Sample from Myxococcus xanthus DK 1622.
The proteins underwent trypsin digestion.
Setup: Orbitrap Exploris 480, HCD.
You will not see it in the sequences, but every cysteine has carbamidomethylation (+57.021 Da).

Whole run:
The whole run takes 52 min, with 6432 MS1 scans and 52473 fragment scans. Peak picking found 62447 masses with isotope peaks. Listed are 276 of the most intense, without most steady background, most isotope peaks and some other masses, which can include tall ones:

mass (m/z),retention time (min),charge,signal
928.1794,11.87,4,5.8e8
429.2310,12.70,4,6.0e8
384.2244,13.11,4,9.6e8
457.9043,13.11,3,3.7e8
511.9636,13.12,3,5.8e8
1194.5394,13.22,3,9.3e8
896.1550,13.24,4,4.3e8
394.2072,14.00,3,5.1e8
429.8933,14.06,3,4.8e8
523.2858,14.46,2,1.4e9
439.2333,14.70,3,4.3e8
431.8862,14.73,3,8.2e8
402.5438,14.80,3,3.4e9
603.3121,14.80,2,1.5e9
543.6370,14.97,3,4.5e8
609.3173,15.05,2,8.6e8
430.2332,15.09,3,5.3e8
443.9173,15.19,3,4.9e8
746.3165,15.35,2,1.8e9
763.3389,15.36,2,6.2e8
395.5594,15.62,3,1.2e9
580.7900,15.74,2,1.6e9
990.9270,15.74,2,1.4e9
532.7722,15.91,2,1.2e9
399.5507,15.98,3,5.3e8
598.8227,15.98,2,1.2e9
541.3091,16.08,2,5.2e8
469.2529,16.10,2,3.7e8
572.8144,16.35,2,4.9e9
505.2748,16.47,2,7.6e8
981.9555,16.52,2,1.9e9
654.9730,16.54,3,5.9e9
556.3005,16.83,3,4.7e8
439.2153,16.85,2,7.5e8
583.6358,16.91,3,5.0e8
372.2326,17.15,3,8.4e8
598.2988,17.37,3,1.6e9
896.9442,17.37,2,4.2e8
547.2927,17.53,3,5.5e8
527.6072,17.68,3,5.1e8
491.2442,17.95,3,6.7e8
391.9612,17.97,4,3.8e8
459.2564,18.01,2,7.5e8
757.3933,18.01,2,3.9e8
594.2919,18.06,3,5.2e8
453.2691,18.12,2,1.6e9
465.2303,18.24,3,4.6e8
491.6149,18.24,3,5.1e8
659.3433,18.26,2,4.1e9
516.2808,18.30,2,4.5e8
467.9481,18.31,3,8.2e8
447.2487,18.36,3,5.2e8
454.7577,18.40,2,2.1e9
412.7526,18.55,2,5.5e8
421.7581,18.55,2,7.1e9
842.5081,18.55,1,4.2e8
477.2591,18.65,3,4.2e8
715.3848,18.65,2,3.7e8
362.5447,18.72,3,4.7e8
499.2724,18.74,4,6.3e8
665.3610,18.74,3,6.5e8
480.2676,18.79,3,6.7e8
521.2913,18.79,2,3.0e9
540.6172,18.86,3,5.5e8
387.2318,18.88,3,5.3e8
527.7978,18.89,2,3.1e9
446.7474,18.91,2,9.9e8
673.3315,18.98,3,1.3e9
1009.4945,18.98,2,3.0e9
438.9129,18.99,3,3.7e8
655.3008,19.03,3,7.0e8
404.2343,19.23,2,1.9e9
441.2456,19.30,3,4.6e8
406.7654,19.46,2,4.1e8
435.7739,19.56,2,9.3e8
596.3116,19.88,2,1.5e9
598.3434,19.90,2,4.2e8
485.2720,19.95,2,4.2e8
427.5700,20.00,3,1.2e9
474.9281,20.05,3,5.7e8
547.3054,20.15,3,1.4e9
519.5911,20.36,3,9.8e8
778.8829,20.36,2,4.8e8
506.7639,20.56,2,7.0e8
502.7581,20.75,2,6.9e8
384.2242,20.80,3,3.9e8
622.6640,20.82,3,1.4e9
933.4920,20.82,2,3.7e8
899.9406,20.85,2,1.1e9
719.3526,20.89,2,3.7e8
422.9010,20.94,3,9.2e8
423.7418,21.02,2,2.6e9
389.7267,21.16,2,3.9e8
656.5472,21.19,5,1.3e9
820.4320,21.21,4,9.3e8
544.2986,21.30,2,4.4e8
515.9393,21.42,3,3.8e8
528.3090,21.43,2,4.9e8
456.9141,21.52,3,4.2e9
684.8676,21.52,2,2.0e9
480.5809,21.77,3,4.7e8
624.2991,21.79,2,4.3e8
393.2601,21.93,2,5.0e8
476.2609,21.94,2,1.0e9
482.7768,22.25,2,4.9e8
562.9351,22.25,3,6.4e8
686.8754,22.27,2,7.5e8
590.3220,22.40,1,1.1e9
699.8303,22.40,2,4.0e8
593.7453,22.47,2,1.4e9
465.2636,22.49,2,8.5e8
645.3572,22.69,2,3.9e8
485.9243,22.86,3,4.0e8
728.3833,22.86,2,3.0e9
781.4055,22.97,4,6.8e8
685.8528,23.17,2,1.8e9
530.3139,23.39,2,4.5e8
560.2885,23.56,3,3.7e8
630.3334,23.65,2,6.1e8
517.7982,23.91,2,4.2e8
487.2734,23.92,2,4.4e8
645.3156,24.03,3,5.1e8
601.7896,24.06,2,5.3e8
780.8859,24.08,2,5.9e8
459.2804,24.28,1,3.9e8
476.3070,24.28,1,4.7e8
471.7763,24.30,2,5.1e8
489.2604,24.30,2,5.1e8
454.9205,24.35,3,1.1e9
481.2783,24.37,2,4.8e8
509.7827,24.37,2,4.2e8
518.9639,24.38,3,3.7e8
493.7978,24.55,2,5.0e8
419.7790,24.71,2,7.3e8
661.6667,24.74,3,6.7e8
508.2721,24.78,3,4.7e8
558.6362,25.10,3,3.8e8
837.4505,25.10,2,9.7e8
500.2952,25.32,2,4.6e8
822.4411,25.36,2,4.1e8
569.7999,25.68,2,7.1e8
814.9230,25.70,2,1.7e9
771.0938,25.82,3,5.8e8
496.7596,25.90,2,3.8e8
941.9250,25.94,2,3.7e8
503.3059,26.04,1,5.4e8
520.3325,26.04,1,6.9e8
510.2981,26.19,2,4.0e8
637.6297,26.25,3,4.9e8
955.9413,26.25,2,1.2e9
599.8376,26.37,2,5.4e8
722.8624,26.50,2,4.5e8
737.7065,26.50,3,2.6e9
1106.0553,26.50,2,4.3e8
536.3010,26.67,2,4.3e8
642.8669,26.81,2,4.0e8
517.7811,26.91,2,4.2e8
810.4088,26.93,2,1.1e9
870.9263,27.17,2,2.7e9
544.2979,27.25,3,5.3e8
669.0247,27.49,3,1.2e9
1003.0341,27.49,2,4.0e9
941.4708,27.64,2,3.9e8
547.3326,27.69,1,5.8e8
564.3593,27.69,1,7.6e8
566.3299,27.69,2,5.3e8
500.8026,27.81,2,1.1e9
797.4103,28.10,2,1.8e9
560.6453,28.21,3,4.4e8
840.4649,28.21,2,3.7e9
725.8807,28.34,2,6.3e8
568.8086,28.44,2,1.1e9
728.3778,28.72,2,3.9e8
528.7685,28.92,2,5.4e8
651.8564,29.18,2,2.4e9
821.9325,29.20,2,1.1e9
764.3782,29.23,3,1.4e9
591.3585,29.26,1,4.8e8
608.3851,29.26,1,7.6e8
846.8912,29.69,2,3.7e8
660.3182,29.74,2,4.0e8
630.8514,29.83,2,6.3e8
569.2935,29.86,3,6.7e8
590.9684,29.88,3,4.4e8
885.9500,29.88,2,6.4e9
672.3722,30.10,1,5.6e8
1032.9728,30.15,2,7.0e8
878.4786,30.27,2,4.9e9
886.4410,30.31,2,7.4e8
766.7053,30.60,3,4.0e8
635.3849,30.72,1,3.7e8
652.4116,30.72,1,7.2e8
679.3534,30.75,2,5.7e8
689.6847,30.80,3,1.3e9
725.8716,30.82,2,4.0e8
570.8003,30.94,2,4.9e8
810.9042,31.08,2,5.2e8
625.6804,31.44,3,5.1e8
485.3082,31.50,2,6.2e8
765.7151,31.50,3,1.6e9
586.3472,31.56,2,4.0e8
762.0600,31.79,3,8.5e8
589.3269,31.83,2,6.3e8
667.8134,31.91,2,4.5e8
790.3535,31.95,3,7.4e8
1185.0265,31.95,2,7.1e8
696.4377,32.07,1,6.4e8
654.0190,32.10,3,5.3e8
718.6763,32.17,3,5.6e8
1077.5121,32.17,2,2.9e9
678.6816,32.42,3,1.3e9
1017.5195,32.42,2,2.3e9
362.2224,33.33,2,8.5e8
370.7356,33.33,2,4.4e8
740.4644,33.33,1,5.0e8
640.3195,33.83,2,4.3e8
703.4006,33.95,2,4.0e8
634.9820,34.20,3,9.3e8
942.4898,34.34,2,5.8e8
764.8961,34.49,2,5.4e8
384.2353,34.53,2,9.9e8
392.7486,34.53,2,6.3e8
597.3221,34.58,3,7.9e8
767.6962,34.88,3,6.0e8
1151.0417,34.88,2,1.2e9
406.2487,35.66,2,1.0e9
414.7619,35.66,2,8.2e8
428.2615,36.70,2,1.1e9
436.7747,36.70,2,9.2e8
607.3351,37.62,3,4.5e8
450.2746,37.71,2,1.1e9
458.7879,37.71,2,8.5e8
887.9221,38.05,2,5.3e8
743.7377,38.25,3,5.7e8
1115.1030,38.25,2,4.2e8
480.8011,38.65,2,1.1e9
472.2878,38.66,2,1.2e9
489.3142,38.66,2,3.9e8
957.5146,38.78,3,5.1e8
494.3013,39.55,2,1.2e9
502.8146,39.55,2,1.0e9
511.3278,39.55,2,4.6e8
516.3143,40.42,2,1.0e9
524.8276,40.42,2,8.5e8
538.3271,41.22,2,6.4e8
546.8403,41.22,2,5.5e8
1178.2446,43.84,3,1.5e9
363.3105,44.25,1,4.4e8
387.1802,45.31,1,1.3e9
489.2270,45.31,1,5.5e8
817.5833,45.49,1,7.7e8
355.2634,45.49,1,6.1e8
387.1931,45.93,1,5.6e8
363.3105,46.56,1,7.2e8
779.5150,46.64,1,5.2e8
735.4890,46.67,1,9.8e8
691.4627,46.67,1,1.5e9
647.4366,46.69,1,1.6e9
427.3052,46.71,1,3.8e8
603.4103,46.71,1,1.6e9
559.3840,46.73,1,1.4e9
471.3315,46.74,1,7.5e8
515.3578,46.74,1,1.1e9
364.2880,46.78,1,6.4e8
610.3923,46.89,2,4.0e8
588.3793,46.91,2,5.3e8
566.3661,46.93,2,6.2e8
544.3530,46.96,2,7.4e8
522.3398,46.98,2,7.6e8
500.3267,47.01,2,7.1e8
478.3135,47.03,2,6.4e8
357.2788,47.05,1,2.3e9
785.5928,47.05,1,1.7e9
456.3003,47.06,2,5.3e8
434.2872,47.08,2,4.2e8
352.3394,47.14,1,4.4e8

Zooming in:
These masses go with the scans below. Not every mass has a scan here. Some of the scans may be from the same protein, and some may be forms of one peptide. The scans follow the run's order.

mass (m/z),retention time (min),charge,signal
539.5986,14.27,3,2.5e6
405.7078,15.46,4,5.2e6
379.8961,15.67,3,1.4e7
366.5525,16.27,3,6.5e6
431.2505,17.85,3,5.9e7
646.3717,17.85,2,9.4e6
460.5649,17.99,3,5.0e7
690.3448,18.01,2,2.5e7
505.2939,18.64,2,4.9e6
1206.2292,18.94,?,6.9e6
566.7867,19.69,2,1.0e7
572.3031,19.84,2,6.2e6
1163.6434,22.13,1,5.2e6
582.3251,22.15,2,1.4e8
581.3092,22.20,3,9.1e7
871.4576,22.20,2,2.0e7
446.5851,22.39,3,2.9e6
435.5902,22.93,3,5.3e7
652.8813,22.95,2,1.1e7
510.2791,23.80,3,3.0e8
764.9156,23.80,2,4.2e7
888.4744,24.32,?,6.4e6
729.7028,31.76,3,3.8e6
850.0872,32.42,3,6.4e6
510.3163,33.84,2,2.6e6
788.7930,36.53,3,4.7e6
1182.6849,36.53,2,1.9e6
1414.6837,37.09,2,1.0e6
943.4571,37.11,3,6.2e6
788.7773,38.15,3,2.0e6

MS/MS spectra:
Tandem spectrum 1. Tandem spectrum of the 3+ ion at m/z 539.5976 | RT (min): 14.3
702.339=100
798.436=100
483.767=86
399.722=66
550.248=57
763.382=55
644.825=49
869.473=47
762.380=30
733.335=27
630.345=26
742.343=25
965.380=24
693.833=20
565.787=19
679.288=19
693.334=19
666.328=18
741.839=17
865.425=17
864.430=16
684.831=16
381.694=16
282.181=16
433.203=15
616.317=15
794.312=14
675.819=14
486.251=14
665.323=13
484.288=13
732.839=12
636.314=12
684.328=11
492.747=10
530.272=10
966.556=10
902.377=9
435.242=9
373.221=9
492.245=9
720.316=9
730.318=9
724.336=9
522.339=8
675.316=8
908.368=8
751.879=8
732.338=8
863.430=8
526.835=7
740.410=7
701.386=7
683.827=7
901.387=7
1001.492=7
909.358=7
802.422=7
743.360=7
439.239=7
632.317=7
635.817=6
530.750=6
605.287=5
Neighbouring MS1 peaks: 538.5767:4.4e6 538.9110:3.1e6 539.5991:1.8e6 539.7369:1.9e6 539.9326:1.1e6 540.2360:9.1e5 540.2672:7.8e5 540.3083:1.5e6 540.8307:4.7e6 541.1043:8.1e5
Peptide candidates:
- GGVDGTAGRDVCVPTR (firm)
Source protein: Lipoprotein (MXAN_1063, Q1DDE9)
Matched peaks: y3 (373.22); y8-H2O^2+ (492.75); y9^2+ (530.27); y10^2+ (565.79); y11^2+ (616.32); y5 (632.32); y12-H2O^2+ (635.82); y12-NH3^2+ (636.31); y12^2+ (644.83); y13-H2O^2+ (693.33); y13-NH3^2+ (693.83); y13^2+ (702.34); y14-NH3^2+ (743.36); y14^2+ (751.88)
Likely also present: IPAPAPTSTPK (2+, m/z 540.31): b3 (282.18); y6 (630.35); y7 (701.39); y8 (798.44); y9 (869.47)

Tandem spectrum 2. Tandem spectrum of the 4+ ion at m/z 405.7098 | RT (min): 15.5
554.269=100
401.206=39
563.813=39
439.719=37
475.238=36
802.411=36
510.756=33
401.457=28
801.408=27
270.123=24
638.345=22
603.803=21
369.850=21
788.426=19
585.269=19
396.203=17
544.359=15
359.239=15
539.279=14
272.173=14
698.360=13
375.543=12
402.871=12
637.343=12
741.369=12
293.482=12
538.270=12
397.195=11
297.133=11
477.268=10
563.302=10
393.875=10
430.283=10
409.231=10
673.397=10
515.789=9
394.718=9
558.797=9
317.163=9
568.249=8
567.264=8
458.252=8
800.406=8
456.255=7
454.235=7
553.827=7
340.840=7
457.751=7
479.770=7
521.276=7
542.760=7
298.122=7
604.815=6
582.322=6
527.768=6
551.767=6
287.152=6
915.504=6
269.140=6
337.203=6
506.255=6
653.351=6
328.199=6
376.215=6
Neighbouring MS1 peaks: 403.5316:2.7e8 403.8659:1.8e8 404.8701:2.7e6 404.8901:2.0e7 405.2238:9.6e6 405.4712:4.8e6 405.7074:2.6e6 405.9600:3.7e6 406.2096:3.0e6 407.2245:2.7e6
Peptide candidates: not identified

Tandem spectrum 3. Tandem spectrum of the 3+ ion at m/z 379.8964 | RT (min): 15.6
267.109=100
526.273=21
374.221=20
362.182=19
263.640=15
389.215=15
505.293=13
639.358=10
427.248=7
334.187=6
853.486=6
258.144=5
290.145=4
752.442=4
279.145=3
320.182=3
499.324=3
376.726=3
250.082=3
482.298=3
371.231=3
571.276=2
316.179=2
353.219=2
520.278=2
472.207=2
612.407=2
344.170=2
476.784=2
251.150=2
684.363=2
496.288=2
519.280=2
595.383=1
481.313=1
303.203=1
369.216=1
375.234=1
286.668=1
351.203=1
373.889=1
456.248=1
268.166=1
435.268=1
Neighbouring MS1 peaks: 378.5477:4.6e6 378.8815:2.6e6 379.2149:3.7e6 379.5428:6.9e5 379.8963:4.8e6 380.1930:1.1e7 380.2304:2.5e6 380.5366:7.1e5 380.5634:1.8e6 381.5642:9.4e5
Peptide candidates:
- KGVTLLHVDR (firm)
Source protein: exoribonuclease II (MXAN_0024, Q1DGB6)
Matched peaks: LH internal (251.15); GVT internal (258.14); y4^2+ (263.64); b3-NH3 (268.17); y2 (290.15); y5^2+ (320.18); b4-NH3 (369.22); GVTL internal (371.23); precursor-H2O^3+ (373.89); precursor-NH3^3+ (374.22); b7^2+ (375.23); y6^2+ (376.73); y3 (389.22); y7^2+ (427.25); y8^2+ (476.78); b5-H2O (481.31); b5-NH3 (482.30); y9-H2O^2+ (496.29); b5 (499.32); y9^2+ (505.29); y4 (526.27); b6-NH3 (595.38); b6 (612.41); y5 (639.36); y6 (752.44); y7 (853.49)

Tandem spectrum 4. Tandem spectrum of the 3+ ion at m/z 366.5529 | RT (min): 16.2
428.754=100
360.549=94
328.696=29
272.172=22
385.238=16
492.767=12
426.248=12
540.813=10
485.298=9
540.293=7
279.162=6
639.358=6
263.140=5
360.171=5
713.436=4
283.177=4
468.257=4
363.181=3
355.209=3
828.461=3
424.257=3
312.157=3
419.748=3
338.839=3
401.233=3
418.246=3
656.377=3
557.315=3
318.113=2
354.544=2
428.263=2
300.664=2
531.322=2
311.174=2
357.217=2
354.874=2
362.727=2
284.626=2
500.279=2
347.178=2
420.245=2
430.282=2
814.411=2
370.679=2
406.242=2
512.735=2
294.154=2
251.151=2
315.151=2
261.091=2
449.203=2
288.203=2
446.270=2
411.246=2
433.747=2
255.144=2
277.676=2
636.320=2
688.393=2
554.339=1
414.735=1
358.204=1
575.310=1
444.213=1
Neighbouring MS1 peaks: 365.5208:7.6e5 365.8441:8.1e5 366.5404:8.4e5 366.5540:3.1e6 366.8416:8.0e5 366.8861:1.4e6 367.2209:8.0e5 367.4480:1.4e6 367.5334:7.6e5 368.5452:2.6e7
Peptide candidates:
- QLSLVERPR (firm)
Source protein: exoribonuclease II (MXAN_0024, Q1DGB6)
Matched peaks: y2-NH3 (255.14); y2 (272.17); y4^2+ (279.16); b3-H2O (311.17); b3-NH3 (312.16); y5^2+ (328.70); precursor-H2O^3+ (360.55); y6^2+ (385.24); y3-NH3 (411.25); y7-H2O^2+ (419.75); y7-NH3^2+ (420.25); b4-H2O (424.26); y7^2+ (428.75); y8^2+ (485.30); y4-NH3 (540.29); y4 (557.32); y5-NH3 (639.36)

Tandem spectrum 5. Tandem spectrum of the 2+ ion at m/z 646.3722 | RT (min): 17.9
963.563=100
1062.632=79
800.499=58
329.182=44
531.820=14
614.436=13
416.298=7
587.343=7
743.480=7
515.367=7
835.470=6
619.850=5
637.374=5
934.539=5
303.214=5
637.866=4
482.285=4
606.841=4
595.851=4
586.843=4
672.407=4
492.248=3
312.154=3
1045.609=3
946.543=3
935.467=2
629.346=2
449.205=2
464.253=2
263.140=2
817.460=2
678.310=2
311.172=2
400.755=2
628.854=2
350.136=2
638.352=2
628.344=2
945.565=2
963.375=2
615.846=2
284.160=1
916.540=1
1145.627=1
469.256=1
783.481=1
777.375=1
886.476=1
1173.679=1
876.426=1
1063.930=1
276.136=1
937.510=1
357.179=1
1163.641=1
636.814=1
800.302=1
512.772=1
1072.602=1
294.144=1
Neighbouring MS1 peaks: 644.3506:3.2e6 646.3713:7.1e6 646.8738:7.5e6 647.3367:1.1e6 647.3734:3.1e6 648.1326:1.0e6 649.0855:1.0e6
Peptide candidates:
- TQVYGEVVLRK (firm)
Source protein: exoribonuclease II (MXAN_0024, Q1DGB6)
Matched peaks: VY internal (263.14); y2 (303.21); b3-H2O (311.17); b3-NH3 (312.15); b3 (329.18); YGE internal (350.14); y7^2+ (400.76); y3 (416.30); VYGE internal (449.21); a4 (464.25); y8^2+ (482.29); b4 (492.25); y4 (515.37); y9^2+ (531.82); y10-H2O^2+ (586.84); y10^2+ (595.85); y5 (614.44); precursor-H2O^2+ (637.37); precursor-NH3^2+ (637.87); b6 (678.31); y6 (743.48); b7 (777.38); y7-NH3 (783.48); y7 (800.50); y8-NH3 (946.54); y8 (963.56); y9-NH3 (1045.61); y9 (1062.63); b10 (1145.63)

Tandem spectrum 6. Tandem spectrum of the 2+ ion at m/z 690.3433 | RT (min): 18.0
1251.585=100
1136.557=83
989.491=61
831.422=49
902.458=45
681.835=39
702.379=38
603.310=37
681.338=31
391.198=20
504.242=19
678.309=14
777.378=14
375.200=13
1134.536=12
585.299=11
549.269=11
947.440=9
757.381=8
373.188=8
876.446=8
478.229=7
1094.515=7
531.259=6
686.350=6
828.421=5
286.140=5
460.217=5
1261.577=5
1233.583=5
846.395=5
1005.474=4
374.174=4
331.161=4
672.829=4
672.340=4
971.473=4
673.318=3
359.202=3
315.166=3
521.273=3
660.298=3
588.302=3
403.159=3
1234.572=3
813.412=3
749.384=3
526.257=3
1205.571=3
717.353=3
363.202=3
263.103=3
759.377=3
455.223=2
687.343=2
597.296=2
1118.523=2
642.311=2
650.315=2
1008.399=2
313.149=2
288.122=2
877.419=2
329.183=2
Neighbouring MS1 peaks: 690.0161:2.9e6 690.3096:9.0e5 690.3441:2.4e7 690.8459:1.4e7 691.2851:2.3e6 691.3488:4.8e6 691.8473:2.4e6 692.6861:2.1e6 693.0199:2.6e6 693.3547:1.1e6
Peptide candidates:
- KDFSAEVVEEAR (firm)
Source protein: exoribonuclease II (MXAN_0024, Q1DGB6)
Matched peaks: DF internal (263.10); a3 (363.20); b3-H2O (373.19); b3-NH3 (374.17); y3 (375.20); b3 (391.20); b4-H2O (460.22); b4 (478.23); y4 (504.24); a5 (521.27); b5-H2O (531.26); b5 (549.27); y5-H2O (585.30); y5 (603.31); a6 (650.32); b6-H2O (660.30); b6 (678.31); precursor-H2O^2+ (681.34); precursor-NH3^2+ (681.84); y6 (702.38); a7 (749.38); b7 (777.38); y7-H2O (813.41); y7 (831.42); b8 (876.45); y8 (902.46); y9-H2O (971.47); y9 (989.49); b10 (1134.54); y10 (1136.56); b11 (1205.57); y11-H2O (1233.58); y11 (1251.59)

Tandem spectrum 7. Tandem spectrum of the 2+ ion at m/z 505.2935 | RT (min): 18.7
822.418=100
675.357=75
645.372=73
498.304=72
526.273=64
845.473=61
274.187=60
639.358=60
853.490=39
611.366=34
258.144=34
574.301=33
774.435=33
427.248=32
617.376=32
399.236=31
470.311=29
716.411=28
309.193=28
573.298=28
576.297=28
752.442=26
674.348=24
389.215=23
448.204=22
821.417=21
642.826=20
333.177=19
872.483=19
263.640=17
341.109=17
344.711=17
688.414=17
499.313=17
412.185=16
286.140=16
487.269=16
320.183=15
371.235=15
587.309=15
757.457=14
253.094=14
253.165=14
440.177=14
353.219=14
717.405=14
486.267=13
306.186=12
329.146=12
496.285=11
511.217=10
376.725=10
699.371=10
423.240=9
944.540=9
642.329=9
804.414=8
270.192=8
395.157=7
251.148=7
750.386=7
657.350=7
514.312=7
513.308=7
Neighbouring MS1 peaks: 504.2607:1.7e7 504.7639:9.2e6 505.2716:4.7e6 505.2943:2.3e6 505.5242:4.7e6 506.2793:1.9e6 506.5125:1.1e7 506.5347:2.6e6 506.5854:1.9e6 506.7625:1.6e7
Against scan 3, this peptide measures about 128.09 Da lighter. The peaks in common include scan 3's y4, y4^2+, y5, y5^2+, y6, y6^2+, y7 and y7^2+.
Peptide candidates:
- GVTLLHVDR (firm)
Source protein: exoribonuclease II (MXAN_0024, Q1DGB6)
Matched peaks: b3 (258.14); y4^2+ (263.64); y5^2+ (320.18); b4-H2O (353.22); y6^2+ (376.73); y3 (389.22); y7^2+ (427.25); precursor-H2O^2+ (496.29); y4 (526.27); y5 (639.36); y6 (752.44); y7 (853.49)
Likely also present: SVFTSPDVR (2+, m/z 504.26): y2 (274.19); y4 (486.27); y5 (573.30); y6 (674.35); y7 (821.42)

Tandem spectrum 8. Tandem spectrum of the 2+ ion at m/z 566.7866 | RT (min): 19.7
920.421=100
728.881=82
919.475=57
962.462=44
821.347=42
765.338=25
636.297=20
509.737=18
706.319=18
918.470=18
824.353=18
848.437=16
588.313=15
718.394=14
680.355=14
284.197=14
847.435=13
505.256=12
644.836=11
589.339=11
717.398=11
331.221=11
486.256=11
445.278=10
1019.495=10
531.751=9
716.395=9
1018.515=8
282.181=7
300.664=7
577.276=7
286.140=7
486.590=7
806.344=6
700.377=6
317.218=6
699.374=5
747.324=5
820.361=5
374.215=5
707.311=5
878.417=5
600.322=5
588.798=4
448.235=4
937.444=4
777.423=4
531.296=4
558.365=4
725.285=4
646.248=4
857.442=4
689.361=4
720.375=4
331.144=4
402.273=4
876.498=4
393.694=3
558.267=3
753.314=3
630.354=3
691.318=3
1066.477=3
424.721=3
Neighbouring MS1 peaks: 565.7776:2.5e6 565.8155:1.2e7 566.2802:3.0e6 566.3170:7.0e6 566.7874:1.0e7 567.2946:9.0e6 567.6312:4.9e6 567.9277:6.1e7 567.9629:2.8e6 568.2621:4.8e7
Peptide candidates:
- AVDECLGALGK (good)
Source protein: 2,3-bisphosphoglycerate-independent phosphoglycerate mutase (gpmI, Q1DCX8)
Matched peaks: b3 (286.14); y3 (317.22); y5 (445.28); precursor-NH3^2+ (558.27); y6 (558.37); y7 (718.39); y8 (847.44); y9 (962.46)
Likely also present: LVAMQGEAALK (2+, m/z 565.81): b3 (284.20); y4 (402.27); b6 (600.32); y7 (716.40); y9 (918.47)

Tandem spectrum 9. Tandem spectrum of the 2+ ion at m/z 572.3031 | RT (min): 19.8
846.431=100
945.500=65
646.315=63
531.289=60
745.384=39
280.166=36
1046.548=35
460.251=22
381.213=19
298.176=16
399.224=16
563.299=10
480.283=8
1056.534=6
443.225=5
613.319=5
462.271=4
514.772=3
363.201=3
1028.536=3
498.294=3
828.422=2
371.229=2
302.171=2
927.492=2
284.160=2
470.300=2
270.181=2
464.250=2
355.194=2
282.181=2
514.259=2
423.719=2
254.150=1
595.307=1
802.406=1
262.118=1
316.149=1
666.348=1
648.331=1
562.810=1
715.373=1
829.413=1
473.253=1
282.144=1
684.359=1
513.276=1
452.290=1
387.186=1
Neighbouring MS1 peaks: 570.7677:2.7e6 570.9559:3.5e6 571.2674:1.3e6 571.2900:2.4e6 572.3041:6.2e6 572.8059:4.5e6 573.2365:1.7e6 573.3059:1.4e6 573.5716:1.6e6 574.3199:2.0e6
Peptide candidates:
- PTVTVDAPSTR (firm)
Source protein: exoribonuclease II (MXAN_0024, Q1DGB6)
Matched peaks: a3 (270.18); b3-H2O (280.17); TVT-H2O internal (284.16); b3 (298.18); TVT internal (302.17); TVD internal (316.15); y3 (363.20); a4 (371.23); b4-H2O (381.21); TVDA internal (387.19); b4 (399.22); y8^2+ (423.72); y4-NH3 (443.23); y4 (460.25); y9-H2O^2+ (464.25); a5 (470.30); y9^2+ (473.25); b5-H2O (480.28); b5 (498.29); y5-H2O (513.28); y5-NH3 (514.26); y10-H2O^2+ (514.77); y5 (531.29); precursor-H2O^2+ (563.30); b6-H2O (595.31); b6 (613.32); y6 (646.32); b7-H2O (666.35); b7 (684.36); y7 (745.38); y8-H2O (828.42); y8-NH3 (829.41); y8 (846.43); y9-H2O (927.49); y9 (945.50); y10-H2O (1028.54); y10 (1046.55)

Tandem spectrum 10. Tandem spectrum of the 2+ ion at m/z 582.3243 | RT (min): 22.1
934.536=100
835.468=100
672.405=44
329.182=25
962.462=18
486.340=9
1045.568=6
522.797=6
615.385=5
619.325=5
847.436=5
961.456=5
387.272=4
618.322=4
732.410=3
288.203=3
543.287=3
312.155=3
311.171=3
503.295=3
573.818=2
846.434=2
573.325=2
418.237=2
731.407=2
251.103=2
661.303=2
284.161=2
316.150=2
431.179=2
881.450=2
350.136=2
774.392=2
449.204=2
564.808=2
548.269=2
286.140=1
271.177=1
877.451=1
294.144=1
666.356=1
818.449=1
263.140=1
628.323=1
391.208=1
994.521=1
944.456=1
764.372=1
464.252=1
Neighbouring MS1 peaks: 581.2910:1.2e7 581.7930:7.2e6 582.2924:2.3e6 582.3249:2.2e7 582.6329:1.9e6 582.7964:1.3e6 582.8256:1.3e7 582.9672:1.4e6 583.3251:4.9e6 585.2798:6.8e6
Relative to scan 5, the neutral mass is about 128.10 Da lighter. Recurring here: that scan's b3. Moved by the same mass: that scan's y3 to 288.20 (y2 here), y4 to 387.27 (y3 here), y5 to 486.34 (y4 here), y6 to 615.39 (y5 here), y7 to 672.41 (y6 here).
Peptide candidates:
- TQVYGEVVLR (firm)
Source protein: exoribonuclease II (MXAN_0024, Q1DGB6)
Matched peaks: VY internal (263.14); y2-NH3 (271.18); GEV internal (286.14); y2 (288.20); b3-H2O (311.17); b3-NH3 (312.16); b3 (329.18); YGE internal (350.14); y3 (387.27); y7^2+ (418.24); VYGE internal (449.20); y4 (486.34); y9-H2O^2+ (522.80); precursor-H2O^2+ (573.33); y5 (615.39); y6 (672.41); y7-NH3 (818.45); y7 (835.47); y8 (934.54); y9-NH3 (1045.57)
Likely also present: SLDDLDLNTR (2+, m/z 581.29): b3 (316.15); b4 (431.18); y4 (503.30); y5 (618.32); y6 (731.41); y7 (846.43); y8 (961.46)

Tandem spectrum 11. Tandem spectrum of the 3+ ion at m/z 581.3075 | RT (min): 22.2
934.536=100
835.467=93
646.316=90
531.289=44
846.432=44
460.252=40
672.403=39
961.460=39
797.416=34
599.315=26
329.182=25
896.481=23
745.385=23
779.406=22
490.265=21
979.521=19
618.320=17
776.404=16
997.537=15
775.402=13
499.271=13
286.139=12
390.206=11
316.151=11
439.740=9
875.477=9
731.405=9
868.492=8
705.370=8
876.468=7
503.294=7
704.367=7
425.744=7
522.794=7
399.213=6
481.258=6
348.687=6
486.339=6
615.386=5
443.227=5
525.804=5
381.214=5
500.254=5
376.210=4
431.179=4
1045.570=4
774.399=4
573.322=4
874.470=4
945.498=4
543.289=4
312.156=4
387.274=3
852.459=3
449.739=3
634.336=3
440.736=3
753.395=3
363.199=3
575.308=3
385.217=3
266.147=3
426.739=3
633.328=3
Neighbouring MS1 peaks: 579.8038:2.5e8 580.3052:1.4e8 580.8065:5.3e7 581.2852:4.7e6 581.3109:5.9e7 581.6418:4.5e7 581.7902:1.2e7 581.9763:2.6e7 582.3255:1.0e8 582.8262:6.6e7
Against scan 9, this peptide measures about 598.31 Da heavier. Recurring here: that scan's y3, y4, y5, y6, y7, y8 and y9. Shifted by that mass: scan 9's b3 to 896.48 (b8 here), b4 to 997.54 (b9 here).
Peptide candidates:
- DLRDVPTVTVDAPSTR (firm)
Source protein: exoribonuclease II (MXAN_0024, Q1DGB6)
Matched peaks: y5^2+ (266.15); VDA internal (286.14); DVP internal (312.16); b6^2+ (348.69); y3 (363.20); b3 (385.22); b7-H2O^2+ (390.21); b7^2+ (399.21); b8-H2O^2+ (439.74); y4-NH3 (443.23); y4 (460.25); b9-H2O^2+ (490.27); b9^2+ (499.27); y5 (531.29); precursor-H2O^3+ (575.31); b5 (599.32); b12-NH3^2+ (633.33); y6 (646.32); y7 (745.39); b15-H2O^2+ (775.40); b7-H2O (779.41); b7 (797.42); y8 (846.43); a8 (868.49); b8 (896.48); y9 (945.50); b9-H2O (979.52); b9 (997.54)
Likely also present: SLDDLDLNTR (2+, m/z 581.29): b3 (316.15); b4 (431.18); y4 (503.29); y5 (618.32); y6 (731.41); y8 (961.46)

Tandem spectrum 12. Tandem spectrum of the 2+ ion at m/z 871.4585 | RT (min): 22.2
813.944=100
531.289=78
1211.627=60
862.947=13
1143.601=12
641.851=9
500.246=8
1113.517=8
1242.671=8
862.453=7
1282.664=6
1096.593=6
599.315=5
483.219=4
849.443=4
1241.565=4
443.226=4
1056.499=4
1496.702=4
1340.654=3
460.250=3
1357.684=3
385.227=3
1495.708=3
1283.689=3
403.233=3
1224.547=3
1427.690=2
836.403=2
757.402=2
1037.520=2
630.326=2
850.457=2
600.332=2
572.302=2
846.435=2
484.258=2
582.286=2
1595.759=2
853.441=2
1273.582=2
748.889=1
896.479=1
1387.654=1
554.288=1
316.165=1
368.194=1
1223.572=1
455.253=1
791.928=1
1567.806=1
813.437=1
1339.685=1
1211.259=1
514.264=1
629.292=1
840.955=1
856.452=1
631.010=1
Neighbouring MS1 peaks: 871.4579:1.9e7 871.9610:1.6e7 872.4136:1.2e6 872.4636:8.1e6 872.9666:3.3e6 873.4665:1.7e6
Same neutral mass as scan 11, in a different charge state and at about the same time. Recurring here: that scan's b5, b8, y4, y5 and y8.
Peptide candidates:
- DLRDVPTVTVDAPSTR (firm)
Source protein: exoribonuclease II (MXAN_0024, Q1DGB6)
Matched peaks: b3-NH3 (368.19); y4-NH3 (443.23); y4 (460.25); b4-NH3 (483.22); b4 (500.25); y5-NH3 (514.26); y5 (531.29); y11^2+ (572.30); b5-NH3 (582.29); b5 (599.32); y6-NH3 (629.29); y14-NH3^2+ (748.89); y14^2+ (757.40); y15^2+ (813.94); y8 (846.44); precursor-H2O^2+ (862.45); precursor-NH3^2+ (862.95); b8 (896.48); b10 (1096.59); y11 (1143.60); b11 (1211.63); y12 (1242.67); b12 (1282.66); y13-H2O (1339.69); y13-NH3 (1340.65); y13 (1357.68); b15 (1567.81)
Likely also present: APFSVQGPEDDASPVAR (2+, m/z 871.92): b3 (316.17); b6 (630.33); y10 (1056.50); y11 (1113.52)

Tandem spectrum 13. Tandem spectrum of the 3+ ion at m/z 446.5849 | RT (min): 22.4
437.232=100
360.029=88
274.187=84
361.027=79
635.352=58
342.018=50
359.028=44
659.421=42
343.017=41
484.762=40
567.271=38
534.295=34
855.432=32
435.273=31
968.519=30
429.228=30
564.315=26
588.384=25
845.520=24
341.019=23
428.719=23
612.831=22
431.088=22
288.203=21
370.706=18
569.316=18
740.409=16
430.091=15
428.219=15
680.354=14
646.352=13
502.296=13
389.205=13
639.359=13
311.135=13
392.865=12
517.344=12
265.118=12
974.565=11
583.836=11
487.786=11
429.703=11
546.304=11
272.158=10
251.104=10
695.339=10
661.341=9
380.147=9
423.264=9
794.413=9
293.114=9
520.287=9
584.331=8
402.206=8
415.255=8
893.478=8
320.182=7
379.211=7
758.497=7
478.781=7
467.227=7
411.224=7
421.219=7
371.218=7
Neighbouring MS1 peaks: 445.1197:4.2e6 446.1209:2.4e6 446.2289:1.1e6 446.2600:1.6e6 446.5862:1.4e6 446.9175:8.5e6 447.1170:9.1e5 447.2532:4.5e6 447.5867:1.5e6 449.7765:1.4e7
Peptide candidates:
- LSYESVAATLRK (good)
Source protein: Uncharacterized protein (MXAN_0371, Q1DFC8)
Matched peaks: y8^2+ (423.26); y9-H2O^2+ (478.78); y9^2+ (487.79); y4 (517.34); y10^2+ (569.32); y5 (588.38); y11^2+ (612.83); y6 (659.42); y7 (758.50); y8 (845.52); y9 (974.57)

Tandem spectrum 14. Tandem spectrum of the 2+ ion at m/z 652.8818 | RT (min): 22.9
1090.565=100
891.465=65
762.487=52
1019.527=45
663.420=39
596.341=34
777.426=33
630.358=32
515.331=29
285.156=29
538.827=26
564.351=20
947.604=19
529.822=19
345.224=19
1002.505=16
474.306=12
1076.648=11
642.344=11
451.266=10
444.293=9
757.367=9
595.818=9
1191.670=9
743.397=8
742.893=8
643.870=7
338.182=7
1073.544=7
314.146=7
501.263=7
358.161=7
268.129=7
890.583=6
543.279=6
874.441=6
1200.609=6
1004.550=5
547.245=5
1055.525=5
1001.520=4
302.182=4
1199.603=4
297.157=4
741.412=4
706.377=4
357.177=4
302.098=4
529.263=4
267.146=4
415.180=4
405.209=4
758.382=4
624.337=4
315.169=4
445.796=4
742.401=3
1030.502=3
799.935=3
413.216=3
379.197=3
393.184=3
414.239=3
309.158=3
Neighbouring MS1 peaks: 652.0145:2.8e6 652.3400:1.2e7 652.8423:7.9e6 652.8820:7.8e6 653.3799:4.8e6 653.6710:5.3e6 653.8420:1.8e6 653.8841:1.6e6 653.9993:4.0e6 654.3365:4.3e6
Peptide candidates:
- IDEGKVVLLYR (firm)
Source protein: exoribonuclease II (MXAN_0024, Q1DGB6)
Matched peaks: DEG internal (302.10); y2 (338.18); b3 (358.16); b4 (415.18); y7^2+ (445.80); y3 (451.27); y8^2+ (474.31); y9-H2O^2+ (529.82); y9^2+ (538.83); b5 (543.28); y4 (564.35); y10^2+ (596.34); b6-H2O (624.34); b6 (642.34); y5 (663.42); b7 (741.41); y6 (762.49); y7 (890.58); y8 (947.60); y9 (1076.65); y10 (1191.67)
Likely also present: NVAQNFDAVVAR (2+, m/z 652.34): b3 (285.16); y3 (345.22); b4 (413.22); y4 (444.29); y5 (515.33); y6 (630.36); y7 (777.43); y8 (891.47); y9 (1019.53); y10 (1090.57)

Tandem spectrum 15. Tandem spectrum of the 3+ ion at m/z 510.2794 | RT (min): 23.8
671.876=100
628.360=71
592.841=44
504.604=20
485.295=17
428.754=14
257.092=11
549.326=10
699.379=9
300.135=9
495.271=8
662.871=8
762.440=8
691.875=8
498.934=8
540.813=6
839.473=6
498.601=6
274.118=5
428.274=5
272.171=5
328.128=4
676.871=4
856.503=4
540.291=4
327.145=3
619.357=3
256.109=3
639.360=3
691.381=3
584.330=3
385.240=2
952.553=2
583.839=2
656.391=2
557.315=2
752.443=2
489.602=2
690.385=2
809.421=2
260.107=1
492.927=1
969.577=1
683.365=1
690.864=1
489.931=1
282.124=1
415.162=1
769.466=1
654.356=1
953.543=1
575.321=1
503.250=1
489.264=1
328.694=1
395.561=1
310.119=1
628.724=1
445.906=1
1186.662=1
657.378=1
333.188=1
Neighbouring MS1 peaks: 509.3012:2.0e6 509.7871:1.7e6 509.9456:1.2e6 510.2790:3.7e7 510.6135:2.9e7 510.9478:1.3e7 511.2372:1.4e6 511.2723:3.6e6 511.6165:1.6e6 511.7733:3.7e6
Relative to scan 4, the neutral mass is about 431.18 Da heavier. The peaks in common include that scan's y2, y4, y5^2+, y6^2+, y7^2+ and y8^2+.
Peptide candidates:
- WSASQLSLVERPR (firm)
Source protein: exoribonuclease II (MXAN_0024, Q1DGB6)
Matched peaks: b2-H2O (256.11); y2 (272.17); b2 (274.12); b3-H2O (327.15); y5^2+ (328.69); y6^2+ (385.24); y10^3+ (395.56); y3 (428.27); y7^2+ (428.75); y8^2+ (485.30); precursor-NH3^3+ (504.60); y4-NH3 (540.29); y9-NH3^2+ (540.81); y9^2+ (549.33); y4 (557.32); y10-H2O^2+ (583.84); y10-NH3^2+ (584.33); y10^2+ (592.84); y11-H2O^2+ (619.36); y11^2+ (628.36); y5-NH3 (639.36); y5 (656.39); y12-H2O^2+ (662.87); y12^2+ (671.88); y6-NH3 (752.44); y6 (769.47); y7-NH3 (839.47); y7 (856.50); y8-NH3 (952.55); y8 (969.58)

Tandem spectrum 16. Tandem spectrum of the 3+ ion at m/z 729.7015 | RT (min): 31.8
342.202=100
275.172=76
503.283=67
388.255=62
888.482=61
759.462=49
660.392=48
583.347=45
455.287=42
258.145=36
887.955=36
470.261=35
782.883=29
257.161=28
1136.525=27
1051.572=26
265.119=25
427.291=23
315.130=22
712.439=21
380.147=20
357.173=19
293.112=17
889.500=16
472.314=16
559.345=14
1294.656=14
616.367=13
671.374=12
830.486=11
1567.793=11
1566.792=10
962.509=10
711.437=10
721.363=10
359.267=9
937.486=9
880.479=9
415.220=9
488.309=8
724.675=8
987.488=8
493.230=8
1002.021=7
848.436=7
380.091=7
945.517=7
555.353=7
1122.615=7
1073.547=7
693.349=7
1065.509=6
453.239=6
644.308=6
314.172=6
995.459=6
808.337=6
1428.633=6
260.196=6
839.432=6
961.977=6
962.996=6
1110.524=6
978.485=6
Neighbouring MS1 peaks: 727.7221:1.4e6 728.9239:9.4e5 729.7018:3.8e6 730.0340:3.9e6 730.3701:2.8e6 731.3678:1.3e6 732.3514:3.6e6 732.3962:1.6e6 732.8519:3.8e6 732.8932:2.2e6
Peptide candidates:
- TYDLKPEMSAYEVTAELVK (firm)
Source protein: 2,3-bisphosphoglycerate-independent phosphoglycerate mutase (gpmI, Q1DCX8)
Matched peaks: b2 (265.12); AEL internal (314.17); ELV internal (342.20); y3 (359.27); b3 (380.15); TAEL internal (415.22); y4 (488.31); b4 (493.23); y5 (559.35); y6 (660.39); y7 (759.46); y15-NH3^2+ (839.43); y17^2+ (961.98); y9 (1051.57); b9 (1065.51); y10 (1122.62); b10 (1136.53); b12 (1428.63); y14 (1566.79); y14 isotope (1567.79)

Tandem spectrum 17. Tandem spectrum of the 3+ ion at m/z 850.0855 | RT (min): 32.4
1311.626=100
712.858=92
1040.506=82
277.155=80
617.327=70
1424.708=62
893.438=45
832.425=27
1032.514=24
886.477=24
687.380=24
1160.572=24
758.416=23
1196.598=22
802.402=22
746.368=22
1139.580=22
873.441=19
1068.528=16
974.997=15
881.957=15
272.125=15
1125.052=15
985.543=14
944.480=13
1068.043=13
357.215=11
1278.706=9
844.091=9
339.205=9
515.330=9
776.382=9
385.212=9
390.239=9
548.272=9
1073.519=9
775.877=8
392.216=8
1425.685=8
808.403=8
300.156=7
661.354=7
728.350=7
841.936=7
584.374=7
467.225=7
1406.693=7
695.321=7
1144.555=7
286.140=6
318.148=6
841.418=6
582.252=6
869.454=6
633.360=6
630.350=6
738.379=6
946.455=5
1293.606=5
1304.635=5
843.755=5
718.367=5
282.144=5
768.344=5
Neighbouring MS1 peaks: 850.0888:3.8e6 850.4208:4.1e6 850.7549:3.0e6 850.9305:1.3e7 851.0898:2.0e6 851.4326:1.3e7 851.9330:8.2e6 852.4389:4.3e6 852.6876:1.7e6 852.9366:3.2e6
Peptide candidates:
- EVANADWVLDAAGTQVQAGDAVVAR + a sodium ion in place of a proton (+21.982 Da) (site open) (good)
Source protein: exoribonuclease II (MXAN_0024, Q1DGB6)
Matched peaks: b3-H2O (282.14); DAV internal (286.14); b3 (300.16); DAVV internal (385.21); b5-H2O (467.23); y5 (515.33); b6-H2O (582.25); y7 (687.38); y8 (758.42); y16^2+ (775.88); y16^2+ isotope (776.38); y17^2+ (832.43); precursor-H2O^3+ (844.09); y9-NH3 (869.45); y18-NH3^2+ (873.44); y18^2+ (881.96); y9 (886.48); y19^2+ (975.00); y10 (985.54); y20^2+ (1032.51); y22^2+ (1125.05); y23^2+ (1160.57)

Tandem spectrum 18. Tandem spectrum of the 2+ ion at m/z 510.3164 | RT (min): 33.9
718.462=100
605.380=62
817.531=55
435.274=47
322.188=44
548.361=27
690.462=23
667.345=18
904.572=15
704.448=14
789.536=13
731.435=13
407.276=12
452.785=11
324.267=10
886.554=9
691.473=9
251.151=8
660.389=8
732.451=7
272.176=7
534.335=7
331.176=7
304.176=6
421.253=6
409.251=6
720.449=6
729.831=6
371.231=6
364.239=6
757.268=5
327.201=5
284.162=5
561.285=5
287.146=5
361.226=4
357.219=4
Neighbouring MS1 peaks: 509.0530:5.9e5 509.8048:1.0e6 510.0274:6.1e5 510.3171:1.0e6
Peptide candidates:
- ALHLLGLVSP (firm)
Source protein: 2,3-bisphosphoglycerate-independent phosphoglycerate mutase (gpmI, Q1DCX8)
Matched peaks: LH internal (251.15); y3-H2O (284.16); b3-H2O (304.18); b3 (322.19); a4 (407.28); y8-H2O^2+ (409.25); b4 (435.27); b9^2+ (452.79); b5 (548.36); b6 (605.38); b7 (718.46); a8 (789.54); b8 (817.53); b9-H2O (886.55); b9 (904.57)

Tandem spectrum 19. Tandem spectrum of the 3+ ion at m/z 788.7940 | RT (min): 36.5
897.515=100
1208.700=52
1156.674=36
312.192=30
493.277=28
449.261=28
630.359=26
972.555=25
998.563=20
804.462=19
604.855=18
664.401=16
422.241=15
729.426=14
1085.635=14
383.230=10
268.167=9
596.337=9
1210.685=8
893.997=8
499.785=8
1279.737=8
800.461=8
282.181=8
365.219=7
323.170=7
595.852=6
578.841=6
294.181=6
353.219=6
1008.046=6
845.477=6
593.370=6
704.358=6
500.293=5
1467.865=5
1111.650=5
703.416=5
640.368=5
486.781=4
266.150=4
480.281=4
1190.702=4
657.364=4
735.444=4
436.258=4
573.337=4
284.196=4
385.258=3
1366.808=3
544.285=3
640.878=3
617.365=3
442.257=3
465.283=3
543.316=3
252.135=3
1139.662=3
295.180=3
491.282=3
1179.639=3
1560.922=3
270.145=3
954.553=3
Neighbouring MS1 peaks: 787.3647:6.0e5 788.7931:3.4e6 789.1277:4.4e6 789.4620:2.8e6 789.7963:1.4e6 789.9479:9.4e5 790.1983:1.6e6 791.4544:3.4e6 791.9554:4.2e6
Peptide candidates:
- GPPAVAPLTPAIAPLTPAVGSTPLR (firm)
Source protein: Uncharacterized protein (MXAN_0371, Q1DFC8)
Matched peaks: b3 (252.14); PPA internal (266.15); PAV internal (268.17); TPA internal (270.15); APL internal (282.18); PLT-H2O internal (294.18); PLT internal (312.19); b4 (323.17); PAIA internal (353.22); y7^2+ (365.22); APLT internal (383.23); y3 (385.26); b5 (422.24); PPAVA internal (436.26); y9^2+ (449.26); a6 (465.28); PLTPA internal (480.28); b6 (493.28); y10^2+ (499.79); y5 (573.34); PLTPAI internal (593.37); y12-H2O^2+ (595.85); y12-NH3^2+ (596.34); y12^2+ (604.86); y6 (630.36); y13^2+ (640.37); b8 (703.42); y7 (729.43); y8 (800.46); b9 (804.46); y9 (897.52); b11-H2O (954.55); b11 (972.56); y10 (998.56); b12 (1085.64); y11 (1111.65); b13 (1156.67); y12-H2O (1190.70); y12 (1208.70); y13 (1279.74); b15 (1366.81); b16 (1467.87); y16 (1560.92)

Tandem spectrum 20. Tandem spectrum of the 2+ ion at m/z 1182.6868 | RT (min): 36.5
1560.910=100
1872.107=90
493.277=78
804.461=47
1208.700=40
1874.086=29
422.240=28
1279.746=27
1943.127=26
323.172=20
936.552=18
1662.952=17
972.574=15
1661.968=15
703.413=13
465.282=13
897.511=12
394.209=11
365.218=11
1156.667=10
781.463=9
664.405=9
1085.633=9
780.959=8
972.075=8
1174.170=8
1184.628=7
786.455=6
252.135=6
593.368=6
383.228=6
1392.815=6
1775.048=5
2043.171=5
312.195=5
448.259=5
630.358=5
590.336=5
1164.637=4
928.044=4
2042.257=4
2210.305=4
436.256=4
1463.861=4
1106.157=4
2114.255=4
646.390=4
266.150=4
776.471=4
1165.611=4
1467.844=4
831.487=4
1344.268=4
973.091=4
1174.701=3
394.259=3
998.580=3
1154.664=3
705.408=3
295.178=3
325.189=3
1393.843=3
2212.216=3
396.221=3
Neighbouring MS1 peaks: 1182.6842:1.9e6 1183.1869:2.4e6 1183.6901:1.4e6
The same neutral mass as scan 19, in a different charge state and at about the same time. Recurring here: scan 19's b13, b16, y6, y9, y10, y12, y13 and y16.
Peptide candidates:
- GPPAVAPLTPAIAPLTPAVGSTPLR (good)
Source protein: Uncharacterized protein (MXAN_0371, Q1DFC8)
Matched peaks: b3 (252.14); PPA internal (266.15); a4 (295.18); PLT internal (312.20); b4 (323.17); PAVG internal (325.19); PPAV internal (365.22); APLT internal (383.23); b5 (422.24); PPAVA internal (436.26); a6 (465.28); b6 (493.28); b7 (590.34); PLTPAI internal (593.37); y6 (630.36); b8 (703.41); a9 (776.47); y16^2+ (780.96); y16^2+ isotope (781.46); b9-H2O (786.46); b9 (804.46); y17^2+ (831.49); y9 (897.51); y19-NH3^2+ (928.04); y19^2+ (936.55); y20^2+ (972.08); y20^2+ isotope (972.57); y10 (998.58); b12 (1085.63); b13 (1156.67); precursor-NH3^2+ (1174.17); y12 (1208.70); y13 (1279.75); y14 (1392.82); y15 (1463.86); b16 (1467.84); y16 (1560.91); y17 (1661.97); y18 (1775.05); y19 (1872.11); y20 (1943.13); y23 (2210.31)

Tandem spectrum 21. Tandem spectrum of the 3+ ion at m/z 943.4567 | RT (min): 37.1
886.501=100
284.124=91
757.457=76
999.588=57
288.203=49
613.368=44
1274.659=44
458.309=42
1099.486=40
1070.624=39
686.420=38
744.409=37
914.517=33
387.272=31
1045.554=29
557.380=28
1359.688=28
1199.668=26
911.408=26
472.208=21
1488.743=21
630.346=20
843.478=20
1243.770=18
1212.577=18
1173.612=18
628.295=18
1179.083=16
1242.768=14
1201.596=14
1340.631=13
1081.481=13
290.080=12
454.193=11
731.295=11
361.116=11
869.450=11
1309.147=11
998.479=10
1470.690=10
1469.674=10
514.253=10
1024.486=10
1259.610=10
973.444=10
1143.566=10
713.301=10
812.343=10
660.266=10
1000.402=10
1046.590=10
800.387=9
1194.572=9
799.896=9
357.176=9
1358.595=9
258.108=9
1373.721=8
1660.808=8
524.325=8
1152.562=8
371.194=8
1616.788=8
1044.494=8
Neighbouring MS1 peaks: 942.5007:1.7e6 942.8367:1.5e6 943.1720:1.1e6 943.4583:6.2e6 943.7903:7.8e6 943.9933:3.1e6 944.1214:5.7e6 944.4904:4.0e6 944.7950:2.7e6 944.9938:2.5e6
Peptide candidates:
- STPADPGSSEAVLQECEALEAEVAVLR (firm)
Source protein: Uncharacterized protein (MXAN_0371, Q1DFC8)
Matched peaks: QE internal (258.11); PAD internal (284.12); y2 (288.20); EC internal (290.08); b4 (357.18); CEA internal (361.12); LQE internal (371.19); y3 (387.27); b5-H2O (454.19); y4 (458.31); b5 (472.21); y5 (557.38); y6 (686.42); b8 (713.30); y7 (757.46); y14-H2O^2+ (799.90); y14-NH3^2+ (800.39); y8 (886.50); y9 (999.59); b11 (1000.40); y10 (1070.62); b12-H2O (1081.48); b12 (1099.49); y22^2+ (1179.08); b13-H2O (1194.57); y11 (1199.67); b13 (1212.58); b14 (1340.63); y12 (1359.69); b15 (1469.67); b15 isotope (1470.69); y13 (1488.74); y14 (1616.79)

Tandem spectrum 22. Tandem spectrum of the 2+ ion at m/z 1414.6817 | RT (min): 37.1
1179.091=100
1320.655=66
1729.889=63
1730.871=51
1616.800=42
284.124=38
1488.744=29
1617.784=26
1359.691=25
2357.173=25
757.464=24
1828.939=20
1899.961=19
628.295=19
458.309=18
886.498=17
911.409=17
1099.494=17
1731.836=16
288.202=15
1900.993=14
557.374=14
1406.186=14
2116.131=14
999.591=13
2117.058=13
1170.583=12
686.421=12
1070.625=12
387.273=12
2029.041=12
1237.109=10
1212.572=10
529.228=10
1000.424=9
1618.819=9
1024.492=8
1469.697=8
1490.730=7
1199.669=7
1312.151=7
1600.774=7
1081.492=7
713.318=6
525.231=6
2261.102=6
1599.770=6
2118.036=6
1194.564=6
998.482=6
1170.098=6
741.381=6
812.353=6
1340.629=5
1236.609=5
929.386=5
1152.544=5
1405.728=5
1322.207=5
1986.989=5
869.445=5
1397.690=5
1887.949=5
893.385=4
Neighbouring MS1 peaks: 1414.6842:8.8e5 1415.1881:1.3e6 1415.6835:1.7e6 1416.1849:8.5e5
Same neutral mass as scan 21, at another charge and at about the same time. Recurring here: scan 21's y8, y9, y10, y11, y12, y13, y14 and y22^2+.
Peptide candidates:
- STPADPGSSEAVLQECEALEAEVAVLR (firm)
Source protein: Uncharacterized protein (MXAN_0371, Q1DFC8)
Matched peaks: PAD internal (284.12); y2 (288.20); y3 (387.27); y4 (458.31); PADPGS internal (525.23); PGSSEA internal (529.23); y5 (557.37); y6 (686.42); b8 (713.32); y7 (757.46); y8 (886.50); b10 (929.39); y9 (999.59); b11 (1000.42); y10 (1070.63); b12-H2O (1081.49); b12 (1099.49); y22-H2O^2+ (1170.10); y22-NH3^2+ (1170.58); y22^2+ (1179.09); b13-H2O (1194.56); y11 (1199.67); b13 (1212.57); y23^2+ (1236.61); y23^2+ isotope (1237.11); y25-NH3^2+ (1312.15); y25^2+ (1320.66); b14 (1340.63); y12 (1359.69); precursor-NH3^2+ (1406.19); b15 (1469.70); y13 (1488.74); y14-NH3 (1599.77); y14-NH3 isotope (1600.77); y14 (1616.80); y15 (1729.89); y16 (1828.94); y17 (1899.96); y18 (2029.04); y22 (2357.17)

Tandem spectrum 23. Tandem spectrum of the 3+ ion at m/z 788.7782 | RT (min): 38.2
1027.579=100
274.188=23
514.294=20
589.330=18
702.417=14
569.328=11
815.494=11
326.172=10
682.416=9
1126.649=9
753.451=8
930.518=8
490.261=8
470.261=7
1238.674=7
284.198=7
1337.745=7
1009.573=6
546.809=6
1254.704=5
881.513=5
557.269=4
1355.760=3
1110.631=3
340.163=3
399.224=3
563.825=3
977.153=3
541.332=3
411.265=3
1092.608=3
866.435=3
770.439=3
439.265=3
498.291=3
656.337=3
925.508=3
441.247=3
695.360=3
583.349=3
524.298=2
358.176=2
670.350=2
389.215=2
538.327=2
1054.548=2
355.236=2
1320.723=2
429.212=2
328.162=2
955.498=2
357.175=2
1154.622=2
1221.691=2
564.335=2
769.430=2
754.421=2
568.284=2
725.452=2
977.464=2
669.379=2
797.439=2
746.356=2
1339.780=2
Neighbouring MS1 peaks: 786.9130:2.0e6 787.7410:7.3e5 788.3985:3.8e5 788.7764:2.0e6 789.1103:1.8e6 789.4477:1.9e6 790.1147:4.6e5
Peptide candidates:
- ALVDGLLAQQTQVPDLIVTDVR (firm)
Source protein: Response regulator (MXAN_0935, Q1DDS7)
Matched peaks: y2 (274.19); b3 (284.20); PDL internal (326.17); AQQ internal (328.16); GLLA internal (355.24); y3 (389.22); b4 (399.22); AQQT internal (429.21); LAQQ internal (441.25); y4 (490.26); y9^2+ (514.29); PDLIV internal (538.33); a6 (541.33); y10^2+ (563.83); b6 (569.33); y5 (589.33); y12-H2O^2+ (669.38); b7 (682.42); y6 (702.42); a8 (725.45); b8 (753.45); y14-H2O^2+ (797.44); y7 (815.49); b9 (881.51); y8 (930.52); b10 (1009.57); y9 (1027.58); b11-H2O (1092.61); b11 (1110.63); y10 (1126.65); b12 (1238.67); y11 (1254.70); b13-NH3 (1320.72); b13 (1337.75); y12 (1355.76)

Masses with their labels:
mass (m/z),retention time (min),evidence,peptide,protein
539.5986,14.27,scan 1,GGVDGTAGRDVCVPTR,Lipoprotein (Q1DDE9)
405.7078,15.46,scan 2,unknown,-
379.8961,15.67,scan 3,KGVTLLHVDR,exoribonuclease II (Q1DGB6)
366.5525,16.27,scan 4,QLSLVERPR,exoribonuclease II (Q1DGB6)
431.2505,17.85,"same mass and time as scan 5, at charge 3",TQVYGEVVLRK,exoribonuclease II (Q1DGB6)
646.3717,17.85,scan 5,TQVYGEVVLRK,exoribonuclease II (Q1DGB6)
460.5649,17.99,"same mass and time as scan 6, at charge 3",KDFSAEVVEEAR,exoribonuclease II (Q1DGB6)
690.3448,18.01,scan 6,KDFSAEVVEEAR,exoribonuclease II (Q1DGB6)
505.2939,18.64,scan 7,GVTLLHVDR,exoribonuclease II (Q1DGB6)
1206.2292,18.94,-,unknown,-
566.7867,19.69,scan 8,AVDECLGALGK,gpmI
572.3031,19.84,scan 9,PTVTVDAPSTR,exoribonuclease II (Q1DGB6)
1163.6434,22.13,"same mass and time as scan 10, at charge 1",TQVYGEVVLR,exoribonuclease II (Q1DGB6)
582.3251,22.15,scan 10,TQVYGEVVLR,exoribonuclease II (Q1DGB6)
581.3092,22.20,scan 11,DLRDVPTVTVDAPSTR,exoribonuclease II (Q1DGB6)
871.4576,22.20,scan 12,DLRDVPTVTVDAPSTR,exoribonuclease II (Q1DGB6)
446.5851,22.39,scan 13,LSYESVAATLRK,Uncharacterized protein (Q1DFC8)
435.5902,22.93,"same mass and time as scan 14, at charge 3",IDEGKVVLLYR,exoribonuclease II (Q1DGB6)
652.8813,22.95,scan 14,IDEGKVVLLYR,exoribonuclease II (Q1DGB6)
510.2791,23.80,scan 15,WSASQLSLVERPR,exoribonuclease II (Q1DGB6)
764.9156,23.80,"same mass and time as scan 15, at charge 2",WSASQLSLVERPR,exoribonuclease II (Q1DGB6)
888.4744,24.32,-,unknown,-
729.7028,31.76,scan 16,TYDLKPEMSAYEVTAELVK,gpmI
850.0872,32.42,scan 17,EVANADWVLDAAGTQVQAGDAVVAR + a sodium ion in place of a proton (+21.982 Da) (site open),exoribonuclease II (Q1DGB6)
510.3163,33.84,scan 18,ALHLLGLVSP,gpmI
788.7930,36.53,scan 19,GPPAVAPLTPAIAPLTPAVGSTPLR,Uncharacterized protein (Q1DFC8)
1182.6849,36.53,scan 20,GPPAVAPLTPAIAPLTPAVGSTPLR,Uncharacterized protein (Q1DFC8)
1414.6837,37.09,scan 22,STPADPGSSEAVLQECEALEAEVAVLR,Uncharacterized protein (Q1DFC8)
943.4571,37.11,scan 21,STPADPGSSEAVLQECEALEAEVAVLR,Uncharacterized protein (Q1DFC8)
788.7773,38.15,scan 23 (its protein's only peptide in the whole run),ALVDGLLAQQTQVPDLIVTDVR,Response regulator (Q1DDS7) (rests on one peptide)

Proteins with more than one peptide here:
- Scans 3, 4, 5, 6, 7, 9, 10, 11, 12, 14, 15 and 17: 11 peptides of exoribonuclease II (MXAN_0024, Q1DGB6). These scans cover residues 65-133, 153-164 and 178-193 of its 631 residues.
- Scans 8, 16 and 18: 3 peptides of 2,3-bisphosphoglycerate-independent phosphoglycerate mutase (gpmI, Q1DCX8). These scans cover residues 111-120, 367-385 and 420-430 of its 513 residues.
- Scans 13, 19, 20, 21 and 22: 3 peptides of Uncharacterized protein (MXAN_0371, Q1DFC8). These scans cover residues 18-44, 184-208 and 362-373 of its 405 residues.